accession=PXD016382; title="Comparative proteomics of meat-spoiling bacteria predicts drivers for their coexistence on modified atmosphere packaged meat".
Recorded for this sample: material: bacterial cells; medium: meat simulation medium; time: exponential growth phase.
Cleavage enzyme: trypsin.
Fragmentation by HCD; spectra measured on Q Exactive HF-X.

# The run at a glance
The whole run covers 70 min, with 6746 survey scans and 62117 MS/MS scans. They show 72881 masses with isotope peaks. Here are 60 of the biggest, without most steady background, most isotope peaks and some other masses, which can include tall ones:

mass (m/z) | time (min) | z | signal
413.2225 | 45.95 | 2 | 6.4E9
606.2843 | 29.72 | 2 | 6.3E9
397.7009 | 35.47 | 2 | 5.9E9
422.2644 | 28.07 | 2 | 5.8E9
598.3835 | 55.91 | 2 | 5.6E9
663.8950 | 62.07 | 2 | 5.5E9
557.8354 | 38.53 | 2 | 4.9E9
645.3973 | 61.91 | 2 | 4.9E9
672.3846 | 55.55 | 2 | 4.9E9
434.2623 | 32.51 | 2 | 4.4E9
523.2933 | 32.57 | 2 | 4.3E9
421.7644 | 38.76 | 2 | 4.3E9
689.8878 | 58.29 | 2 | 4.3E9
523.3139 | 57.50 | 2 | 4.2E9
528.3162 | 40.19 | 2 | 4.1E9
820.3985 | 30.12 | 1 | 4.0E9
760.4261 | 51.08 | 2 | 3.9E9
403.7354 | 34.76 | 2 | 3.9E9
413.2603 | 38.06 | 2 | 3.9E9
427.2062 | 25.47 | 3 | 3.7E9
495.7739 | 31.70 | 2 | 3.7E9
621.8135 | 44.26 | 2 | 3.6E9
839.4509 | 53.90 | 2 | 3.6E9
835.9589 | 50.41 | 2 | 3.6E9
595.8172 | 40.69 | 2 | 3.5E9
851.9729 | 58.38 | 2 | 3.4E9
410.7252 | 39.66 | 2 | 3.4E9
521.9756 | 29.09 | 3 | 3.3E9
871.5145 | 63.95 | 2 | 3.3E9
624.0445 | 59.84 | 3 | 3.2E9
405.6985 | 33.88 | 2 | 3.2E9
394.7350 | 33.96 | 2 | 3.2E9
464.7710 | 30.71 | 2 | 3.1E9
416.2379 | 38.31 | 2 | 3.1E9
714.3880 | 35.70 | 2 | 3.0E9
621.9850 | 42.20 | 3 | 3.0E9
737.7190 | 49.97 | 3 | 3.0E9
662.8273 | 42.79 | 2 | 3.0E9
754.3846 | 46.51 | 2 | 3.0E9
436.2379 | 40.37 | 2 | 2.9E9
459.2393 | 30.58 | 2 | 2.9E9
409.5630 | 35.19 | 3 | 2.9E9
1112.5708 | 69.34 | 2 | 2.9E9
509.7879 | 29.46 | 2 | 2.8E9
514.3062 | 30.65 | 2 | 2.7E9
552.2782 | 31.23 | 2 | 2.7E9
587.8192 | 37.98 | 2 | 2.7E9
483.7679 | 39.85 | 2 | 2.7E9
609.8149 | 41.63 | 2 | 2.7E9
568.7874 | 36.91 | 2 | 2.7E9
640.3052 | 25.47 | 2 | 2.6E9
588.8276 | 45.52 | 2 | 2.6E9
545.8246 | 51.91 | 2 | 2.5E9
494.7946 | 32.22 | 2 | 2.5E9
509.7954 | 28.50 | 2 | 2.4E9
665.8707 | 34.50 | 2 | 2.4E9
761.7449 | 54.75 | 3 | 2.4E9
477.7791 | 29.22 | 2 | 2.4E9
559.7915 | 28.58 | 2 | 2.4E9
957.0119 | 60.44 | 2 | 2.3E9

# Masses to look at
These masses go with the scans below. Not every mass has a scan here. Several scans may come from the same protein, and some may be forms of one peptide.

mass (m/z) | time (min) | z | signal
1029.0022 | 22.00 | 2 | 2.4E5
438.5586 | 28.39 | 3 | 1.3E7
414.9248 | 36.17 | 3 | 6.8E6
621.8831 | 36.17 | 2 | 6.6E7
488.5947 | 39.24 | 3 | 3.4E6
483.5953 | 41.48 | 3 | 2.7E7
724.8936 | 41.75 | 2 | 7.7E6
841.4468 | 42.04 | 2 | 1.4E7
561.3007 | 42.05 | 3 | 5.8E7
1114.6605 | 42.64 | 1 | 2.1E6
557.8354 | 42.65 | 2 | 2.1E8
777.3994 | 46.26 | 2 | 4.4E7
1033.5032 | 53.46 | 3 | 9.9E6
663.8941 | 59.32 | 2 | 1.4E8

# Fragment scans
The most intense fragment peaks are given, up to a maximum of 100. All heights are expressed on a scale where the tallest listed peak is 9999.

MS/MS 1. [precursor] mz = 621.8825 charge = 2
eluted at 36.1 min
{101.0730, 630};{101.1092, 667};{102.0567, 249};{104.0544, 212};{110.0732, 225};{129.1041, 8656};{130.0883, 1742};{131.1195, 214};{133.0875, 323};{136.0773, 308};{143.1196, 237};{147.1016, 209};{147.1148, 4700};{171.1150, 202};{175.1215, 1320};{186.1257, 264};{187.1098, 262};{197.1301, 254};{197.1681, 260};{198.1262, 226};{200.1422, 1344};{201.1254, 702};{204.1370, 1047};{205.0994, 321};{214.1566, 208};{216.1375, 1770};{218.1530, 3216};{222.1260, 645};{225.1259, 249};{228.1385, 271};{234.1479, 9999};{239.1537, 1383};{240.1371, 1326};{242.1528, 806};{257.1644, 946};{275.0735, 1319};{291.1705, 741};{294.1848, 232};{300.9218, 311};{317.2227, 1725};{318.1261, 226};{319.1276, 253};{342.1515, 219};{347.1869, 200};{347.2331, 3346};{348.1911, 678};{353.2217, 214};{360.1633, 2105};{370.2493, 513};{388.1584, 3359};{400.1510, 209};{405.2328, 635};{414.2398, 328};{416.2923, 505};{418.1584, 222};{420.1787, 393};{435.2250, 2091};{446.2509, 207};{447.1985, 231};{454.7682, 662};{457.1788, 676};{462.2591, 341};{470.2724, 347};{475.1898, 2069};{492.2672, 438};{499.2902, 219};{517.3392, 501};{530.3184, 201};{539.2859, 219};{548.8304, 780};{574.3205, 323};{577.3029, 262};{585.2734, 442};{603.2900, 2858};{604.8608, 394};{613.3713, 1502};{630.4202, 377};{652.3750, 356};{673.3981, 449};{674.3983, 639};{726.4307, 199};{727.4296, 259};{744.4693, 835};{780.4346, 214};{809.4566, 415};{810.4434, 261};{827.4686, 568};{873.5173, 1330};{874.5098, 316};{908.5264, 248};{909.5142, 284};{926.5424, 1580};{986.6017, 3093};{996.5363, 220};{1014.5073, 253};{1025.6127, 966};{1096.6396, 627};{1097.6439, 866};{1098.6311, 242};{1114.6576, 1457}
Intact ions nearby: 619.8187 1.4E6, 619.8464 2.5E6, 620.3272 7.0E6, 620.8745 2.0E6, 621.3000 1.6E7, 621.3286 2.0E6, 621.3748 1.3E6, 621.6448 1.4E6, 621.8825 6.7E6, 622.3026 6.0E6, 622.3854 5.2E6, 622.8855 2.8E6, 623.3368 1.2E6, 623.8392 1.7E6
Top candidate: KQLENLTVVAK 99%
Source protein: Lactonase family protein (MX635_10075, A0AAW8RBE3)
Ions assigned: 101.0730 immonium Q, 101.1092 a1, 102.0567 immonium E, 129.1041 y1-H2O, 130.0883 y1-NH3, 147.1148 y1, 200.1422 y2-H2O, 201.1254 y2-NH3, 218.1530 y2, 239.1537 b2-H2O, 240.1371 b2-NH3, 257.1644 b2, 317.2227 y3, 353.2217 b3-NH3, 370.2493 b3, 405.2328 b7-H2O 2+, 414.2398 b7 2+, 416.2923 y4, 454.7682 b8-H2O 2+, 499.2902 b4, 517.3392 y5, 548.8304 b10 2+, 613.3713 p-NH3 2+, 630.4202 y6, 726.4307 b6, 744.4693 y7, 809.4566 b7-H2O, 810.4434 b7-NH3, 827.4686 b7, 873.5173 y8, 908.5264 b8-H2O, 909.5142 b8-NH3, 926.5424 b8, 986.6017 y9, 1025.6127 b9, 1097.6439 y10-NH3, 1114.6576 y10

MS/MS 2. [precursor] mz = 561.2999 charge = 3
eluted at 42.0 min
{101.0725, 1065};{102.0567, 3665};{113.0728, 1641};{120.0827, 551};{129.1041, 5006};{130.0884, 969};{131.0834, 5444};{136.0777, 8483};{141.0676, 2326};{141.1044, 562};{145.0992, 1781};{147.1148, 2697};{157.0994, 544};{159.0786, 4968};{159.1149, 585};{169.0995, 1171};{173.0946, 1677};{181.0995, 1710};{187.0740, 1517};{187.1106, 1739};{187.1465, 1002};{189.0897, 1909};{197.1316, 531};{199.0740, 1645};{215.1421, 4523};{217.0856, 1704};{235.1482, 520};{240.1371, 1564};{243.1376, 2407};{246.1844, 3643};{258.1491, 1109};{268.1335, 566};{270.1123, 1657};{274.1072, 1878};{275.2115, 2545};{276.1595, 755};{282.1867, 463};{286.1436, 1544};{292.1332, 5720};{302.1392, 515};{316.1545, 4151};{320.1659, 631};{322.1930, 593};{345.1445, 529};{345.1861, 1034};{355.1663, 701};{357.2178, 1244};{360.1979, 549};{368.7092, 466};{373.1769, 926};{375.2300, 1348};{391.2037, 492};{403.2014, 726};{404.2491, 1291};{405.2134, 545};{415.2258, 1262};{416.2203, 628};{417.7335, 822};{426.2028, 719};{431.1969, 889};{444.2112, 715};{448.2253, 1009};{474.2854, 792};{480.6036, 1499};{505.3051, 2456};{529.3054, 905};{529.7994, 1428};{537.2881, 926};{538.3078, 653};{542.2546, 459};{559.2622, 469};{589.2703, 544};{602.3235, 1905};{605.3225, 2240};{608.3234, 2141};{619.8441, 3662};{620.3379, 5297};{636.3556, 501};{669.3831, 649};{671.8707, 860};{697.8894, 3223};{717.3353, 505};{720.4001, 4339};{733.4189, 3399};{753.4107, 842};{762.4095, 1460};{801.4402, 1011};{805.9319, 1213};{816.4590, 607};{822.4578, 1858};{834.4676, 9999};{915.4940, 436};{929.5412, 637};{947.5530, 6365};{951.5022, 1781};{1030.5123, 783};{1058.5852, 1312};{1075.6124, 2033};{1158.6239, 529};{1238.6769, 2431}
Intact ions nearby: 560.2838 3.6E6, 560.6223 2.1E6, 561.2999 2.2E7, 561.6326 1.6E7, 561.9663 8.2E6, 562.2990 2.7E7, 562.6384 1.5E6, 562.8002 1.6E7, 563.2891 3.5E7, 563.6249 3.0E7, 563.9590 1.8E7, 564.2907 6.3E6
Top candidate: ASEGVYQITLDTEKK 99%
Source protein: Lactonase family protein (MX635_10075, A0AAW8RBE3)
Ions assigned: 101.0725 immonium Q, 102.0567 immonium E, 129.1041 y1-H2O, 130.0884 y1-NH3, 131.0834 a2, 136.0777 immonium Y, 141.0676 b2-H2O, 147.1148 y1, 157.0994 GV internal, 159.0786 b2, 187.0740 EG internal, 187.1465 IT-CO internal, 189.0897 SE-CO internal, 197.1316 IT-H2O internal, 199.0740 SE-H2O internal, 215.1421 IT internal, 217.0856 SE internal, 240.1371 EK-H2O internal, 258.1491 EK internal, 268.1335 EGV-H2O internal, 270.1123 b3-H2O, 274.1072 SEG internal, 275.2115 y2, 286.1436 EGV internal, 292.1332 YQ internal, 320.1659 GVY internal, 345.1445 b4, 373.1769 SEGV internal, 391.2037 VYQ internal, 416.2203 a5, 417.7335 y7 2+, 426.2028 b5-H2O, 444.2112 b5, 448.2253 GVYQ internal, 474.2854 y8 2+, 505.3051 y4, 529.3054 y9-H2O 2+, 529.7994 y9-NH3 2+, 538.3078 y9 2+, 589.2703 b6-H2O, 602.3235 y5-H2O, 619.8441 y10 2+, 620.3379 y5, 669.3831 y11 2+, 697.8894 y12 2+, 717.3353 b7-H2O, 733.4189 y6, 753.4107 y13-H2O 2+, 762.4095 y13 2+, 805.9319 y14 2+, 816.4590 y7-H2O, 834.4676 y7, 929.5412 y8-H2O, 947.5530 y8, 1058.5852 y9-NH3, 1075.6124 y9, 1238.6769 y10
Probably mixed in: IEPALKDNPVSLEEK (3+), giving 243.1376 b2, 276.1595 y2, 605.3225 y5, 801.4402 y7, 915.4940 y8, 1030.5123 y9

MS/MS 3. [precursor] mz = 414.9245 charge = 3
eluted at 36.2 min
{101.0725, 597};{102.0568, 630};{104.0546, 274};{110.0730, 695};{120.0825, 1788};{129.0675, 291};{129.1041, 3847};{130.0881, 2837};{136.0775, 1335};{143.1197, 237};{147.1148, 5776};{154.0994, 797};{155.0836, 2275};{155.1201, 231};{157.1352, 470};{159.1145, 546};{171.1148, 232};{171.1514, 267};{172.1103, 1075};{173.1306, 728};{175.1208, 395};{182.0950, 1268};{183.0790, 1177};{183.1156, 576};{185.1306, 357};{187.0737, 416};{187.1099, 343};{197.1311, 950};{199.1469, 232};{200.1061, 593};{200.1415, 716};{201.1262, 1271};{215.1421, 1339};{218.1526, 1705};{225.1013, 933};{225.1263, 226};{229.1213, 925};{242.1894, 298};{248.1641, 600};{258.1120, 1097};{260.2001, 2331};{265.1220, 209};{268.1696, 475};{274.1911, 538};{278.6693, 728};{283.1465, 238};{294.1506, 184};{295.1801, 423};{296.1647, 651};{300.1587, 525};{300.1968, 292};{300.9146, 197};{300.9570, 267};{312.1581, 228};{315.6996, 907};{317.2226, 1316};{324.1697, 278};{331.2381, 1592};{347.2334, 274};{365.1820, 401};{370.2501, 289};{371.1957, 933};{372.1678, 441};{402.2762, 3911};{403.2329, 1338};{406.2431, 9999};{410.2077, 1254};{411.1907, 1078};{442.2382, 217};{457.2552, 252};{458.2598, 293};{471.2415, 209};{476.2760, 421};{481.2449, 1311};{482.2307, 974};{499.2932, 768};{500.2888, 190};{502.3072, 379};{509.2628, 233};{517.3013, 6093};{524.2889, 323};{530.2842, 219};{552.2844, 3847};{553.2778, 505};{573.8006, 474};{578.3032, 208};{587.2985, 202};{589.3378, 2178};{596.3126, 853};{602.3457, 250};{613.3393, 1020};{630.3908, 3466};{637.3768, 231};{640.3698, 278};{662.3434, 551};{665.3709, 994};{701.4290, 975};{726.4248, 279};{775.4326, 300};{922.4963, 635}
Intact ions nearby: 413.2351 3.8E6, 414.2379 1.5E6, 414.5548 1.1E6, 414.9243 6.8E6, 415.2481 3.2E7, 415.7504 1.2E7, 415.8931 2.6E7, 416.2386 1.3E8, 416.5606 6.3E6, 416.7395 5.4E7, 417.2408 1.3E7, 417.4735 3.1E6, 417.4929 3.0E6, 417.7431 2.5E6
The same neutral mass as scan 1, in a different charge state and at about the same time. The peaks in common include scan 1's b3, b4, b6, y1, y2 and y3.
Top candidate: KQLENLTVVAK 98%
Source protein: Lactonase family protein (MX635_10075, A0AAW8RBE3)
Ions assigned: 101.0725 immonium Q, 102.0568 immonium E, 120.0825 b2-H2O 2+, 129.1041 y1-H2O, 130.0881 y1-NH3, 147.1148 y1, 159.1145 y3 2+, 200.1415 y2-H2O, 201.1262 y2-NH3, 218.1526 y2, 300.1968 y3-NH3, 317.2226 y3, 370.2501 b3, 499.2932 b4, 596.3126 b5-NH3, 613.3393 b5, 726.4248 b6
Probably mixed in: VSHFLGEEVTK (3+), giving 187.1099 b2, 248.1641 y2, 324.1697 b3, 347.2334 y3, 471.2415 b4, 476.2760 y4, 662.3434 y6, 775.4326 y7, 922.4963 y8

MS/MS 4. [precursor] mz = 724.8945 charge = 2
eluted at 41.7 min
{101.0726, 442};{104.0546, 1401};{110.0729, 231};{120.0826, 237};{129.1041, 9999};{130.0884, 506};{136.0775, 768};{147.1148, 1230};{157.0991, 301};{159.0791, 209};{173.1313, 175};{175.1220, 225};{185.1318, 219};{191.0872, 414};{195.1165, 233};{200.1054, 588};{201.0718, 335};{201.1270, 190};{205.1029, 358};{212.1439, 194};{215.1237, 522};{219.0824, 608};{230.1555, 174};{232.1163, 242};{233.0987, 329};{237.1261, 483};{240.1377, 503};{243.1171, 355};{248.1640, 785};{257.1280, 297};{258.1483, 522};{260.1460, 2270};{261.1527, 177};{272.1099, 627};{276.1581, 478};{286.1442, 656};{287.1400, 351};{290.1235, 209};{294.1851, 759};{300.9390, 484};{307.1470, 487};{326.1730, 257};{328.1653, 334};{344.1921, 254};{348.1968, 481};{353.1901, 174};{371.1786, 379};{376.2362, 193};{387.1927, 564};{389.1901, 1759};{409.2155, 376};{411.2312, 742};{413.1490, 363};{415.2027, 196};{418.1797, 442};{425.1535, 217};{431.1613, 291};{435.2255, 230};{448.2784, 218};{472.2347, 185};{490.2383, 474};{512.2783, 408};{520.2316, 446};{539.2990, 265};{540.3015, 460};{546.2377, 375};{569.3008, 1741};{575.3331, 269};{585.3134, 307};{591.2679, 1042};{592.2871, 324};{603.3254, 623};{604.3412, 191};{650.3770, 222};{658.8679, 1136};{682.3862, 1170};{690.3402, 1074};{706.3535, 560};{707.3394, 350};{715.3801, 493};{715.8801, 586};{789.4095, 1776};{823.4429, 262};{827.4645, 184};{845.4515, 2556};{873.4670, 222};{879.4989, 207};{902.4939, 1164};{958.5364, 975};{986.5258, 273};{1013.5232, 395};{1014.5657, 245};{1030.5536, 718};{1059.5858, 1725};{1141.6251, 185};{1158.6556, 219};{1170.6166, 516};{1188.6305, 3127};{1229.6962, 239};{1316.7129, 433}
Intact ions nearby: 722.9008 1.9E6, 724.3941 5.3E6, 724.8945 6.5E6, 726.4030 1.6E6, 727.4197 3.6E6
Top candidate: MKETIYLGTYTK with an M+1 precursor 99%
Source protein: Lactonase family protein (MX635_10075, A0AAW8RBE3)
Ions assigned: 104.0546 immonium M, 129.1041 y1-H2O, 130.0884 y1-NH3, 136.0775 immonium Y, 147.1148 y1, 159.0791 GT internal, 230.1555 y2-H2O, 240.1377 KE-H2O internal, 243.1171 b2-NH3, 248.1640 y2, 258.1483 KE internal, 260.1460 b2, 371.1786 b3-H2O, 389.1901 b3, 411.2312 y3, 490.2383 b4, 512.2783 y4, 569.3008 y5, 575.3331 a5, 585.3134 b5-H2O, 603.3254 b5, 658.8679 y11 2+, 682.3862 y6, 715.3801 p-H2O 2+, 715.8801 p-NH3 2+, 845.4515 y7, 958.5364 y8, 1059.5858 y9, 1170.6166 y10-H2O, 1188.6305 y10

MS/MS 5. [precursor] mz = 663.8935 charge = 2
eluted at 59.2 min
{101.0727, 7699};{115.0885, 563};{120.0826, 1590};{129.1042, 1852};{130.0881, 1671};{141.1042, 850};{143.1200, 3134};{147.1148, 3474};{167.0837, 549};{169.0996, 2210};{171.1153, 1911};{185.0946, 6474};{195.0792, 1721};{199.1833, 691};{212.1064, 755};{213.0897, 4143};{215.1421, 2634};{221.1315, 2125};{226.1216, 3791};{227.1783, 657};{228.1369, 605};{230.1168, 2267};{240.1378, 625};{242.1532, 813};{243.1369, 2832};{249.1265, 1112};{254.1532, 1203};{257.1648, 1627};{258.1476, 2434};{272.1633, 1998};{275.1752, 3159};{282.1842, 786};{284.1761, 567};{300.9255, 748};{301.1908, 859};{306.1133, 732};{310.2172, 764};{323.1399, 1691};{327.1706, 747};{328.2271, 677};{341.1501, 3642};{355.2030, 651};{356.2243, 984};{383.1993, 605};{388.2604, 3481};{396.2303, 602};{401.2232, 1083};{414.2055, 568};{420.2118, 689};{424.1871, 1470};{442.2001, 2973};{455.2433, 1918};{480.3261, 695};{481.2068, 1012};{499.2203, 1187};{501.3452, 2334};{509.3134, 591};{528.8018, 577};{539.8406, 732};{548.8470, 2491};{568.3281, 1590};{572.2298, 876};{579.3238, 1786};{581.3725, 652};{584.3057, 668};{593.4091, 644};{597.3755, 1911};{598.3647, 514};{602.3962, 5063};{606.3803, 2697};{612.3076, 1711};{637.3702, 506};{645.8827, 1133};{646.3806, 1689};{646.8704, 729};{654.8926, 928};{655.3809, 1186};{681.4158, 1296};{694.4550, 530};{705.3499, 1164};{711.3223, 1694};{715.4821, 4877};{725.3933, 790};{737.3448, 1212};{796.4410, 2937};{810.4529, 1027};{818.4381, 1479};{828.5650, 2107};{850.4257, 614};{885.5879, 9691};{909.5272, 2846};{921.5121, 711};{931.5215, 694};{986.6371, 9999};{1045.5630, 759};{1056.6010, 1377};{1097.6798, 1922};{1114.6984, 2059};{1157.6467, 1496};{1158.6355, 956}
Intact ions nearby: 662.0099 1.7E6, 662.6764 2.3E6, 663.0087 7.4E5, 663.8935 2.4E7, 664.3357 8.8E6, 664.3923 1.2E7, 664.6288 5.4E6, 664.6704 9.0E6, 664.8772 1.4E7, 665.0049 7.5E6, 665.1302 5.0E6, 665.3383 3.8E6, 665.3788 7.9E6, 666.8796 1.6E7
Top candidate: DPQTGLLTLLQK 99%
Source protein: a variant or close relative of Lactonase family protein (MX635_10075, A0AAW8RBE3)
Ions assigned: 101.0727 immonium Q, 129.1042 y1-H2O, 130.0881 y1-NH3, 147.1148 y1, 185.0946 a2, 195.0792 b2-H2O, 199.1833 LL-CO internal, 212.1064 QT-H2O internal, 213.0897 b2, 215.1421 LT internal, 226.1216 PQ internal, 227.1783 LL internal, 230.1168 QT internal, 242.1532 LQ internal, 257.1648 y2-H2O, 258.1476 y2-NH3, 275.1752 y2, 310.2172 LLT-H2O internal, 323.1399 b3-H2O, 327.1706 PQT internal, 328.2271 LLT internal, 341.1501 b3, 388.2604 y3, 414.2055 a4, 424.1871 b4-H2O, 442.2001 b4, 481.2068 b5-H2O, 499.2203 b5, 501.3452 y4, 548.8470 y10-H2O 2+, 597.3755 y11-H2O 2+, 602.3962 y5, 606.3803 y11 2+, 612.3076 b6, 654.8926 p-H2O 2+, 655.3809 p-NH3 2+, 715.4821 y6, 725.3933 b7, 828.5650 y7, 885.5879 y8, 921.5121 b9-H2O, 986.6371 y9, 1097.6798 y10-NH3, 1114.6984 y10
Probably mixed in: GITFLDLLGNHK (2+), giving 171.1153 b2, 272.1633 b3, 284.1761 y2, 455.2433 y4, 568.3281 y5, 681.4158 y6, 796.4410 y7, 909.5272 y8, 1056.6010 y9, 1157.6467 y10

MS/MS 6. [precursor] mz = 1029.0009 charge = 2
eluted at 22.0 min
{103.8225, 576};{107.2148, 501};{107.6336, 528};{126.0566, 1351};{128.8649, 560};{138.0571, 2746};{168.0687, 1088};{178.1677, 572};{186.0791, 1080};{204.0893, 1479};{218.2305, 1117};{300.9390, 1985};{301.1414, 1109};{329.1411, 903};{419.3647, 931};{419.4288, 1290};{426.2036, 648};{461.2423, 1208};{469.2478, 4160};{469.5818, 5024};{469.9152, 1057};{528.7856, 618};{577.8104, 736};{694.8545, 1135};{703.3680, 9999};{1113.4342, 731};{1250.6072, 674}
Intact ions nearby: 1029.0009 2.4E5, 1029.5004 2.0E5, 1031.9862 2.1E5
Top candidate: unidentified

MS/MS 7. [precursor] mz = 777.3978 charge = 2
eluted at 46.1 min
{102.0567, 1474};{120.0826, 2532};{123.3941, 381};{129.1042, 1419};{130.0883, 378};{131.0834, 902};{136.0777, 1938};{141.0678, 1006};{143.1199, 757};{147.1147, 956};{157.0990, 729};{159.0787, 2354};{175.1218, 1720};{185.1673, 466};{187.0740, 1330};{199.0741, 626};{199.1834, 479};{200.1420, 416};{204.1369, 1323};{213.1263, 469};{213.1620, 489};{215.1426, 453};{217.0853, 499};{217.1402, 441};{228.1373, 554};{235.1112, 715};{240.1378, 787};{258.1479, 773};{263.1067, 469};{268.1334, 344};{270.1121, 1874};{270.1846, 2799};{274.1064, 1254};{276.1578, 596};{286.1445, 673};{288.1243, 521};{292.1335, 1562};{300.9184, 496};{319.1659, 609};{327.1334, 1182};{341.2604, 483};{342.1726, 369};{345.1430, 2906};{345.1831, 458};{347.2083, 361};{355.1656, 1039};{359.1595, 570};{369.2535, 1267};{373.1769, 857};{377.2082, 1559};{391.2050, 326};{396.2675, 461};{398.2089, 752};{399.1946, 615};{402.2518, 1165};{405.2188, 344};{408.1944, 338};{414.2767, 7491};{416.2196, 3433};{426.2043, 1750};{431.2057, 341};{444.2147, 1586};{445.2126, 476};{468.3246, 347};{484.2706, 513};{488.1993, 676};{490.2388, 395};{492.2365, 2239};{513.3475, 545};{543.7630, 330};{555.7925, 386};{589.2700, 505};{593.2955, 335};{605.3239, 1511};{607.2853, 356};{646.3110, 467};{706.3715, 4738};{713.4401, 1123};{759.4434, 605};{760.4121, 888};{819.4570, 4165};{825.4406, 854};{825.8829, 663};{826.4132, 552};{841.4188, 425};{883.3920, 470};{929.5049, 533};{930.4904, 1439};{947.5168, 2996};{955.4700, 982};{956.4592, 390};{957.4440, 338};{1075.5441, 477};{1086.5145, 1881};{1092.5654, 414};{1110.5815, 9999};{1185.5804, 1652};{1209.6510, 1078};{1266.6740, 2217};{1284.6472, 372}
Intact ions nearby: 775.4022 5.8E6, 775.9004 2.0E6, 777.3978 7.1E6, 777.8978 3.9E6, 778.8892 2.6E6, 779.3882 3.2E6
Compared with scan 2, this peptide measures about 128.10 Da lighter. Recurring here: scan 2's b2, b4, b5 and y1. Moved by the same mass: scan 2's y4 to 377.2082 (y3 here), y5 to 492.2365 (y4 here), y6 to 605.3239 (y5 here), y7 to 706.3715 (y6 here), y8 to 819.4570 (y7 here).
Top candidate: ASEGVYQITLDTEK 99%
Source protein: Lactonase family protein (MX635_10075, A0AAW8RBE3)
Ions assigned: 102.0567 immonium E, 129.1042 y1-H2O, 130.0883 y1-NH3, 131.0834 a2, 136.0777 immonium Y, 141.0678 b2-H2O, 147.1147 y1, 157.0990 GV internal, 159.0787 b2, 187.0740 EG internal, 199.0741 SE-H2O internal, 215.1426 IT internal, 217.0853 SE internal, 258.1479 y2-H2O, 268.1334 EGV-H2O internal, 270.1121 b3-H2O, 274.1064 SEG internal, 276.1578 y2, 286.1445 EGV internal, 288.1243 b3, 292.1335 YQ internal, 327.1334 b4-H2O, 345.1430 b4, 373.1769 SEGV internal, 377.2082 y3, 391.2050 VYQ internal, 405.2188 YQI internal, 416.2196 a5, 426.2043 b5-H2O, 444.2147 b5, 492.2365 y4, 555.7925 y9 2+, 589.2700 b6-H2O, 605.3239 y5, 607.2853 b6, 706.3715 y6, 819.4570 y7, 929.5049 y8-H2O, 930.4904 y8-NH3, 947.5168 y8, 1092.5654 y9-H2O, 1110.5815 y9, 1209.6510 y10, 1266.6740 y11

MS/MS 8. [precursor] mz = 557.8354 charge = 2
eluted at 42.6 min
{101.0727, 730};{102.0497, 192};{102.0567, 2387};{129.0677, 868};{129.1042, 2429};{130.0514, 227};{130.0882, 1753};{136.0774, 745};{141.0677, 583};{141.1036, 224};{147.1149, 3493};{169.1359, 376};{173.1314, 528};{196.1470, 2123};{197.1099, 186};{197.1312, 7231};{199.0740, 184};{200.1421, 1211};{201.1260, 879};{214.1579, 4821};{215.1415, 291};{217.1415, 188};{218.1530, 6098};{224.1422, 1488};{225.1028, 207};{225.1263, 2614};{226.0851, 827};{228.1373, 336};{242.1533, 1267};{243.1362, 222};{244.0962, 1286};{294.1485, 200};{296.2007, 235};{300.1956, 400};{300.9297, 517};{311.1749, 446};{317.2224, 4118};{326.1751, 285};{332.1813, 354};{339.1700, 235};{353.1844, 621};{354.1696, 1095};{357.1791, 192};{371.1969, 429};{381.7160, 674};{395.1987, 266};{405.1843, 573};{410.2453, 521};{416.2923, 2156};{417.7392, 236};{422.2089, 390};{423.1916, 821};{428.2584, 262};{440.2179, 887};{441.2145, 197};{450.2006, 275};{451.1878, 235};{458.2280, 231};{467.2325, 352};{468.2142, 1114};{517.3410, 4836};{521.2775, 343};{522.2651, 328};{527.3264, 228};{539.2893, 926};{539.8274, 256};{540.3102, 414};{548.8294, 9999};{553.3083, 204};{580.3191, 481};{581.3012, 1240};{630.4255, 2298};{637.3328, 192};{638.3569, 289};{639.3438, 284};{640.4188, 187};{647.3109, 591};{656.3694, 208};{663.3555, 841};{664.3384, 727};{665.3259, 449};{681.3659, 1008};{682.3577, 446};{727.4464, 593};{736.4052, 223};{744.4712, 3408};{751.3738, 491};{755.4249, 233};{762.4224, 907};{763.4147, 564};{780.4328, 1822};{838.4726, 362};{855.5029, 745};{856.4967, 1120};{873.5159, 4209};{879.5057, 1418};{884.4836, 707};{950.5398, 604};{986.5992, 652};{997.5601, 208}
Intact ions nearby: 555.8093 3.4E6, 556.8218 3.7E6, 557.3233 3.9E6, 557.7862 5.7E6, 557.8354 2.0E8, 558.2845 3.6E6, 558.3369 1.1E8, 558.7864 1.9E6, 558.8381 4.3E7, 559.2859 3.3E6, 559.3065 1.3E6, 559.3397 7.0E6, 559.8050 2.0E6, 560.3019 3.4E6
Relative to scan 1, this peptide measures about 128.09 Da lighter. Recurring here: that scan's y2, y3, y4, y5, y6, y7, y8 and y9. Moved by the same mass: scan 1's b3 to 242.1533 (b2 here), b4 to 371.1969 (b3 here).
Top candidate: QLENLTVVAK 99%
Source protein: Lactonase family protein (MX635_10075, A0AAW8RBE3)
Ions assigned: 101.0727 a1, 102.0567 immonium E, 129.1042 y1-H2O, 130.0882 y1-NH3, 147.1149 y1, 197.1312 LT-H2O internal, 200.1421 y2-H2O, 201.1260 y2-NH3, 214.1579 a2, 215.1415 LT internal, 218.1530 y2, 224.1422 b2-H2O, 225.1263 b2-NH3, 226.0851 EN-H2O internal, 228.1373 NL internal, 242.1533 b2, 243.1362 LE internal, 244.0962 EN internal, 300.1956 y3-NH3, 317.2224 y3, 339.1700 LEN-H2O internal, 353.1844 b3-H2O, 354.1696 b3-NH3, 357.1791 LEN internal, 371.1969 b3, 416.2923 y4, 428.2584 y8-H2O 2+, 458.2280 ENLT internal, 467.2325 b4-H2O, 468.2142 b4-NH3, 517.3410 y5, 548.8294 p-H2O 2+, 580.3191 b5-H2O, 581.3012 b5-NH3, 630.4255 y6, 681.3659 b6-H2O, 727.4464 y7-NH3, 744.4712 y7, 780.4328 b7-H2O, 855.5029 y8-H2O, 856.4967 y8-NH3, 873.5159 y8, 879.5057 b8-H2O, 950.5398 b9-H2O, 986.5992 y9

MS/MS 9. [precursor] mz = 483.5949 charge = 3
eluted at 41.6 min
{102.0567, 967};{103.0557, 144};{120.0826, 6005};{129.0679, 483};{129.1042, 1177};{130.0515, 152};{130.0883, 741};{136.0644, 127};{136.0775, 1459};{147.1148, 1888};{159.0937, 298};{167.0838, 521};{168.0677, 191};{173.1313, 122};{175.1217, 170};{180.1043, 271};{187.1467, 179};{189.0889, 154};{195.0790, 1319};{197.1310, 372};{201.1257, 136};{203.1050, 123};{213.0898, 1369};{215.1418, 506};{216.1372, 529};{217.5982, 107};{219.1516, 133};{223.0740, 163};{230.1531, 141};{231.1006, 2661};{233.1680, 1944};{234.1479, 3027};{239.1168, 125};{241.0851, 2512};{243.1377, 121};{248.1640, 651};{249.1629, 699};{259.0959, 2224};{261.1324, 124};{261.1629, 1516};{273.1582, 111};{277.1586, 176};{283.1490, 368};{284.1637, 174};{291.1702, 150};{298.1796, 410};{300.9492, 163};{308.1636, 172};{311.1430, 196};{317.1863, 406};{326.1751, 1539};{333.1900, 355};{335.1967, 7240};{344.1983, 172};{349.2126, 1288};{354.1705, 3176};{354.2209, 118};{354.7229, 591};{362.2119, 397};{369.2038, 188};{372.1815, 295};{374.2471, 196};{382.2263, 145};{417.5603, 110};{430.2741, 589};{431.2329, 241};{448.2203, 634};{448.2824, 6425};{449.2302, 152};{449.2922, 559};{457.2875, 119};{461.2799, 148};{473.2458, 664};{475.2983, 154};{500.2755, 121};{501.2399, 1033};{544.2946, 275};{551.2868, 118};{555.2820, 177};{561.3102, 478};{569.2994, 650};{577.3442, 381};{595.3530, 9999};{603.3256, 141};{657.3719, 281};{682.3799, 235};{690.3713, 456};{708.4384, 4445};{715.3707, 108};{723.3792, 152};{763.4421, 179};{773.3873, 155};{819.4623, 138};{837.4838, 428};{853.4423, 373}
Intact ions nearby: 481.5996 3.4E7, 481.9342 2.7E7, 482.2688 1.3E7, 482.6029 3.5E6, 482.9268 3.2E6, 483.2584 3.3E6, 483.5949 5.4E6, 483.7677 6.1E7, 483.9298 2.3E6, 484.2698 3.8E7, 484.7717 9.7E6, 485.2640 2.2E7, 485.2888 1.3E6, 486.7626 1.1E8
Top candidate: MKETIYLGTYTK with an M+1 precursor 65%
Source protein: Lactonase family protein (MX635_10075, A0AAW8RBE3), if the peptide is right
Ions assigned: 102.0567 immonium E, 129.1042 y1-H2O, 130.0883 y1-NH3, 136.0775 immonium Y, 147.1148 y1, 230.1531 y2-H2O, 248.1640 y2, 431.2329 b7-H2O 2+, 551.2868 y5-H2O, 569.2994 y5, 603.3256 b5, 682.3799 y6

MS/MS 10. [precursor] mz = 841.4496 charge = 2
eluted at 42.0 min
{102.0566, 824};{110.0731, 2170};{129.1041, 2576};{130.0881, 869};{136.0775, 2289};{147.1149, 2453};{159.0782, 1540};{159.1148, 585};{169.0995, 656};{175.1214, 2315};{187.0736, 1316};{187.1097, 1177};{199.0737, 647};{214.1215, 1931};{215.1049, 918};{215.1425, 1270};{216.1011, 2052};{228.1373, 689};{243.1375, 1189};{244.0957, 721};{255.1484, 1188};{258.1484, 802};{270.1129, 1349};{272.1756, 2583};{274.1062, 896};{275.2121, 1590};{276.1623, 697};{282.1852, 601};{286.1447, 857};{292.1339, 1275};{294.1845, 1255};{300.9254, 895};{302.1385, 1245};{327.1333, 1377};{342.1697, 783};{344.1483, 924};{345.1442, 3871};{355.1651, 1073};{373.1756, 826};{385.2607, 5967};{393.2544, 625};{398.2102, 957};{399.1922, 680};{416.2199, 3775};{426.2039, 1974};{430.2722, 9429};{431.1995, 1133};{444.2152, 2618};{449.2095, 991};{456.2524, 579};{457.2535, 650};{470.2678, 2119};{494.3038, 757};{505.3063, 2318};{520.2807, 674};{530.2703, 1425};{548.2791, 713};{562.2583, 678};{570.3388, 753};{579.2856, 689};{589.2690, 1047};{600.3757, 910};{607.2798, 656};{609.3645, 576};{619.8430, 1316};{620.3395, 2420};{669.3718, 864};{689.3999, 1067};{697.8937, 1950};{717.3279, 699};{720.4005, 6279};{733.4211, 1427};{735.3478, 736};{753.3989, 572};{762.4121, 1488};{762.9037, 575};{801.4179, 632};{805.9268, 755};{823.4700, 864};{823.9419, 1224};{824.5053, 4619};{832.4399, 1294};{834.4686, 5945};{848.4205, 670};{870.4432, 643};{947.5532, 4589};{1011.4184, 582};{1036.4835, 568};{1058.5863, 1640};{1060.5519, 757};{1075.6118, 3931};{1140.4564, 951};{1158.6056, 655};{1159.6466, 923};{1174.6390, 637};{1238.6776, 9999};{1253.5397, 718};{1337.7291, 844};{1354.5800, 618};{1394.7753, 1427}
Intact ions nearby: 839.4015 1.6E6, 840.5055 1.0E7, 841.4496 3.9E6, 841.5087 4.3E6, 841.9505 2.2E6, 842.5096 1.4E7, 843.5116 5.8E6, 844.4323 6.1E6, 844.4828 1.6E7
The same neutral mass as scan 2, at another charge and at about the same time. The peaks in common include that scan's y8, y9, y10, y10 2+, y11 2+, y12 2+, y13 2+ and y14 2+.
Top candidate: ASEGVYQITLDTEKK 99%
Source protein: Lactonase family protein (MX635_10075, A0AAW8RBE3)
Ions assigned: 102.0566 immonium E, 129.1041 y1-H2O, 130.0881 y1-NH3, 136.0775 immonium Y, 147.1149 y1, 159.0782 b2, 270.1129 b3-H2O, 274.1062 SEG internal, 275.2121 y2, 286.1447 EGV internal, 327.1333 b4-H2O, 345.1442 b4, 373.1756 SEGV internal, 416.2199 a5, 426.2039 b5-H2O, 444.2152 b5, 449.2095 EGVY internal, 505.3063 y4, 579.2856 a6, 589.2690 b6-H2O, 607.2798 b6, 619.8430 y10 2+, 620.3395 y5, 669.3718 y11 2+, 697.8937 y12 2+, 717.3279 b7-H2O, 733.4211 y6, 735.3478 b7, 753.3989 y13-H2O 2+, 762.4121 y13 2+, 805.9268 y14 2+, 832.4399 p-H2O 2+, 834.4686 y7, 848.4205 b8, 947.5532 y8, 1058.5863 y9-NH3, 1075.6118 y9, 1238.6776 y10, 1394.7753 y12

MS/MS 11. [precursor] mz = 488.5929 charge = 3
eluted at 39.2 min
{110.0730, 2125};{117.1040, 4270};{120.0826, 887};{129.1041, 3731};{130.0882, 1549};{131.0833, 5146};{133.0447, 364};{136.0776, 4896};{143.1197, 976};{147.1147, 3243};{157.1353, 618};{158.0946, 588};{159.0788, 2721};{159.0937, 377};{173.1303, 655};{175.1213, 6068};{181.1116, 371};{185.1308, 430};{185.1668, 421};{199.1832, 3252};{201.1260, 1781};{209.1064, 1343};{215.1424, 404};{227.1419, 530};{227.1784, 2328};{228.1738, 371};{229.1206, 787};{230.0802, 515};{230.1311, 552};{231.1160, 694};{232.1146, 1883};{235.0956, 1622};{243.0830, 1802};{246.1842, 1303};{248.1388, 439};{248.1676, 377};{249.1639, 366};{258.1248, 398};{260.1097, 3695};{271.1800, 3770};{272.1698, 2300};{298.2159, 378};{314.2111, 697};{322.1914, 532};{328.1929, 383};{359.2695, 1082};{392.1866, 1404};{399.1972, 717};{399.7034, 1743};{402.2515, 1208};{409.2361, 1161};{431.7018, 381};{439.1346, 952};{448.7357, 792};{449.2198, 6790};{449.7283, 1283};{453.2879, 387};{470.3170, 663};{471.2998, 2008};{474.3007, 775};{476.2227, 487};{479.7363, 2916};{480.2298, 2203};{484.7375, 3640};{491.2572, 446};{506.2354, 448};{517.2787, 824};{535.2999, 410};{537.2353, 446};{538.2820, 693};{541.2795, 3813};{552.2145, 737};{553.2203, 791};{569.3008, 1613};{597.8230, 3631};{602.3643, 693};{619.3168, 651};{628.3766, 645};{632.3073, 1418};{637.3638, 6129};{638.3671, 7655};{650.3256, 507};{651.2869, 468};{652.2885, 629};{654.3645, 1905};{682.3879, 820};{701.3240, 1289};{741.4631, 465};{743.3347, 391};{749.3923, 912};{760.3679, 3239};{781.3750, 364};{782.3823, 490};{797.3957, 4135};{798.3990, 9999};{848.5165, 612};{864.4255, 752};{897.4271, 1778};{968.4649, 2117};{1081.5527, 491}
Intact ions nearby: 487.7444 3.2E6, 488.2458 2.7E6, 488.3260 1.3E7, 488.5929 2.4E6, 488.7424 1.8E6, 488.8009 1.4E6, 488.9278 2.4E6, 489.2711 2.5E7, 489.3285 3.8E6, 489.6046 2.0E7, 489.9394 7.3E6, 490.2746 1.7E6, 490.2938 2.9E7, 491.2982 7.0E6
Top candidate: M[Oxidation]KETIYLGTYTK 90%
Source protein: Lactonase family protein (MX635_10075, A0AAW8RBE3)
Ions assigned: 129.1041 y1-H2O, 130.0882 y1-NH3, 136.0776 immonium Y, 147.1147 y1, 248.1676 y2, 506.2354 b4, 569.3008 y5, 619.3168 b5, 650.3256 b11-H2O 2+, 682.3879 y6, 782.3823 b6
Probably mixed in: SALLIAHQDDINR (3+), giving 159.0788 b2, 175.1213 y1, 402.2515 y3, 517.2787 y4, 632.3073 y5, 760.3679 y6, 897.4271 y7, 968.4649 y8, 1081.5527 y9

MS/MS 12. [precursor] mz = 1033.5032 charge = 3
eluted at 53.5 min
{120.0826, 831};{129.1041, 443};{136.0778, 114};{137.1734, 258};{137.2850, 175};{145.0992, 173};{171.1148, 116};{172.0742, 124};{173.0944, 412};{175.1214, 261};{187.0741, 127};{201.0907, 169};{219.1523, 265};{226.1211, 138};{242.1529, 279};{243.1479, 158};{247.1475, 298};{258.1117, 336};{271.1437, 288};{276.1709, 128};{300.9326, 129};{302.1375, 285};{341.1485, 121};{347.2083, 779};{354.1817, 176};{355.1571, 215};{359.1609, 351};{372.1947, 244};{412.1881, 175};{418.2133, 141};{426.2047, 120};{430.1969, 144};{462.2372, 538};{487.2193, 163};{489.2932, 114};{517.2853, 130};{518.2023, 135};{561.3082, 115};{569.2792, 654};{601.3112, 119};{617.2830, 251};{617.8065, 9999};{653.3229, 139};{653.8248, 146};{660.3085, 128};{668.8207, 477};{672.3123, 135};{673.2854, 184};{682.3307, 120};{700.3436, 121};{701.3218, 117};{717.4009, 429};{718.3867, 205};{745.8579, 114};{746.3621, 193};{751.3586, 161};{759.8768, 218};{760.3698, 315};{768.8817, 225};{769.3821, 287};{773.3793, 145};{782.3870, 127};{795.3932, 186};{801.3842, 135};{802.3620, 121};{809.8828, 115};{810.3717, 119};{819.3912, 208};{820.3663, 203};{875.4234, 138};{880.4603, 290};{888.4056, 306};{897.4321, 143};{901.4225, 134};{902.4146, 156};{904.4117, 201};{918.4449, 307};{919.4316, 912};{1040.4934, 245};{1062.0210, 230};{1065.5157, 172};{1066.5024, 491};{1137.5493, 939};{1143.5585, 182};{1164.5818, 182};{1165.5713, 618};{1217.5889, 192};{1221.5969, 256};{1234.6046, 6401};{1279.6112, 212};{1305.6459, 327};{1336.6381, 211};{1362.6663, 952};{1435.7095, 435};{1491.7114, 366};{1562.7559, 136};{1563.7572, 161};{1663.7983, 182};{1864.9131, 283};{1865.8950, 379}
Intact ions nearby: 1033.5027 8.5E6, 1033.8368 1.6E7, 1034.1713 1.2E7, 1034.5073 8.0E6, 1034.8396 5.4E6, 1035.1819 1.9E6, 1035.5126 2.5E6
Top candidate: KNEN[Deamidated]GEFVFVNGVTAEGAPPC[Carbamidomethyl]YVGVDATR 98%
Source protein: a variant or close relative of Lactonase family protein (MX635_10075, A0AAW8RBE3)
Ions assigned: 120.0826 immonium F, 136.0778 immonium Y, 145.0992 TA-CO internal, 172.0742 NG internal, 173.0944 TA internal, 175.1214 y1, 187.0741 GE internal, 201.0907 AE internal, 219.1523 FV-CO internal, 226.1211 b2-NH3, 243.1479 b2, 247.1475 FV internal, 258.1117 AEG internal, 271.1437 VNG internal, 276.1709 y2, 302.1375 TAE internal, 347.2083 y3, 354.1817 b3-H2O, 359.1609 TAEG internal, 372.1947 b3, 418.2133 FVNG internal, 462.2372 y4, 487.2193 b4, 561.3082 y5, 569.2792 y10 2+, 617.2830 PPC[Carbamidomethyl]YV internal, 617.8065 y11 2+, 653.3229 y12 2+, 653.8248 y12 2+ isotope, 660.3085 b12-NH3 2+, 668.8207 b12 2+, 673.2854 b6, 717.4009 y7, 746.3621 y14 2+, 759.8768 b14-H2O 2+, 760.3698 b14-NH3 2+, 768.8817 b14 2+, 769.3821 b14 2+ isotope, 795.3932 b15-H2O 2+, 820.3663 b7, 880.4603 y8, 897.4321 b17 2+, 901.4225 b8-H2O, 919.4316 b8, 1040.4934 y9, 1066.5024 b9, 1137.5493 y10, 1165.5713 b10, 1217.5889 y11-NH3, 1234.6046 y11, 1279.6112 b11, 1305.6459 y12, 1336.6381 b12, 1362.6663 y13, 1435.7095 b13, 1491.7114 y14, 1562.7559 y15, 1563.7572 y15 isotope, 1663.7983 y16, 1864.9131 b18

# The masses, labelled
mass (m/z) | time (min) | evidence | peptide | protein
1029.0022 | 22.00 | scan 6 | unknown | -
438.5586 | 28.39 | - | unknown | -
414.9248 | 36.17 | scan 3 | KQLENLTVVAK | Lactonase family protein (A0AAW8RBE3)
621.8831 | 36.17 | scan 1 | KQLENLTVVAK | Lactonase family protein (A0AAW8RBE3)
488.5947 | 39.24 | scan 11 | M[Oxidation]KETIYLGTYTK | Lactonase family protein (A0AAW8RBE3)
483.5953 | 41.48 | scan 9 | MKETIYLGTYTK with an M+1 precursor (uncertain) | Lactonase family protein (A0AAW8RBE3), if the peptide is right
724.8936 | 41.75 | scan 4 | MKETIYLGTYTK with an M+1 precursor | Lactonase family protein (A0AAW8RBE3)
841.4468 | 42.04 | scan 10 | ASEGVYQITLDTEKK | Lactonase family protein (A0AAW8RBE3)
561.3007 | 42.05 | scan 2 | ASEGVYQITLDTEKK | Lactonase family protein (A0AAW8RBE3)
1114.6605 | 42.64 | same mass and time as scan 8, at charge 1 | QLENLTVVAK | Lactonase family protein (A0AAW8RBE3)
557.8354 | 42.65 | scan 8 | QLENLTVVAK | Lactonase family protein (A0AAW8RBE3)
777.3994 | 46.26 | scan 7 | ASEGVYQITLDTEK | Lactonase family protein (A0AAW8RBE3)
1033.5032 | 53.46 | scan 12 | KNEN[Deamidated]GEFVFVNGVTAEGAPPC[Carbamidomethyl]YVGVDATR | a variant or close relative of Lactonase family protein (A0AAW8RBE3)
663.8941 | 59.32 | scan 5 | DPQTGLLTLLQK | a variant or close relative of Lactonase family protein (A0AAW8RBE3)

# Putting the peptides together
- Scans 1, 2, 3, 4, 5, 7, 8, 10, 11 and 12: 7 peptides of Lactonase family protein (MX635_10075, A0AAW8RBE3) or of its close relatives. Scan 9 may belong here too.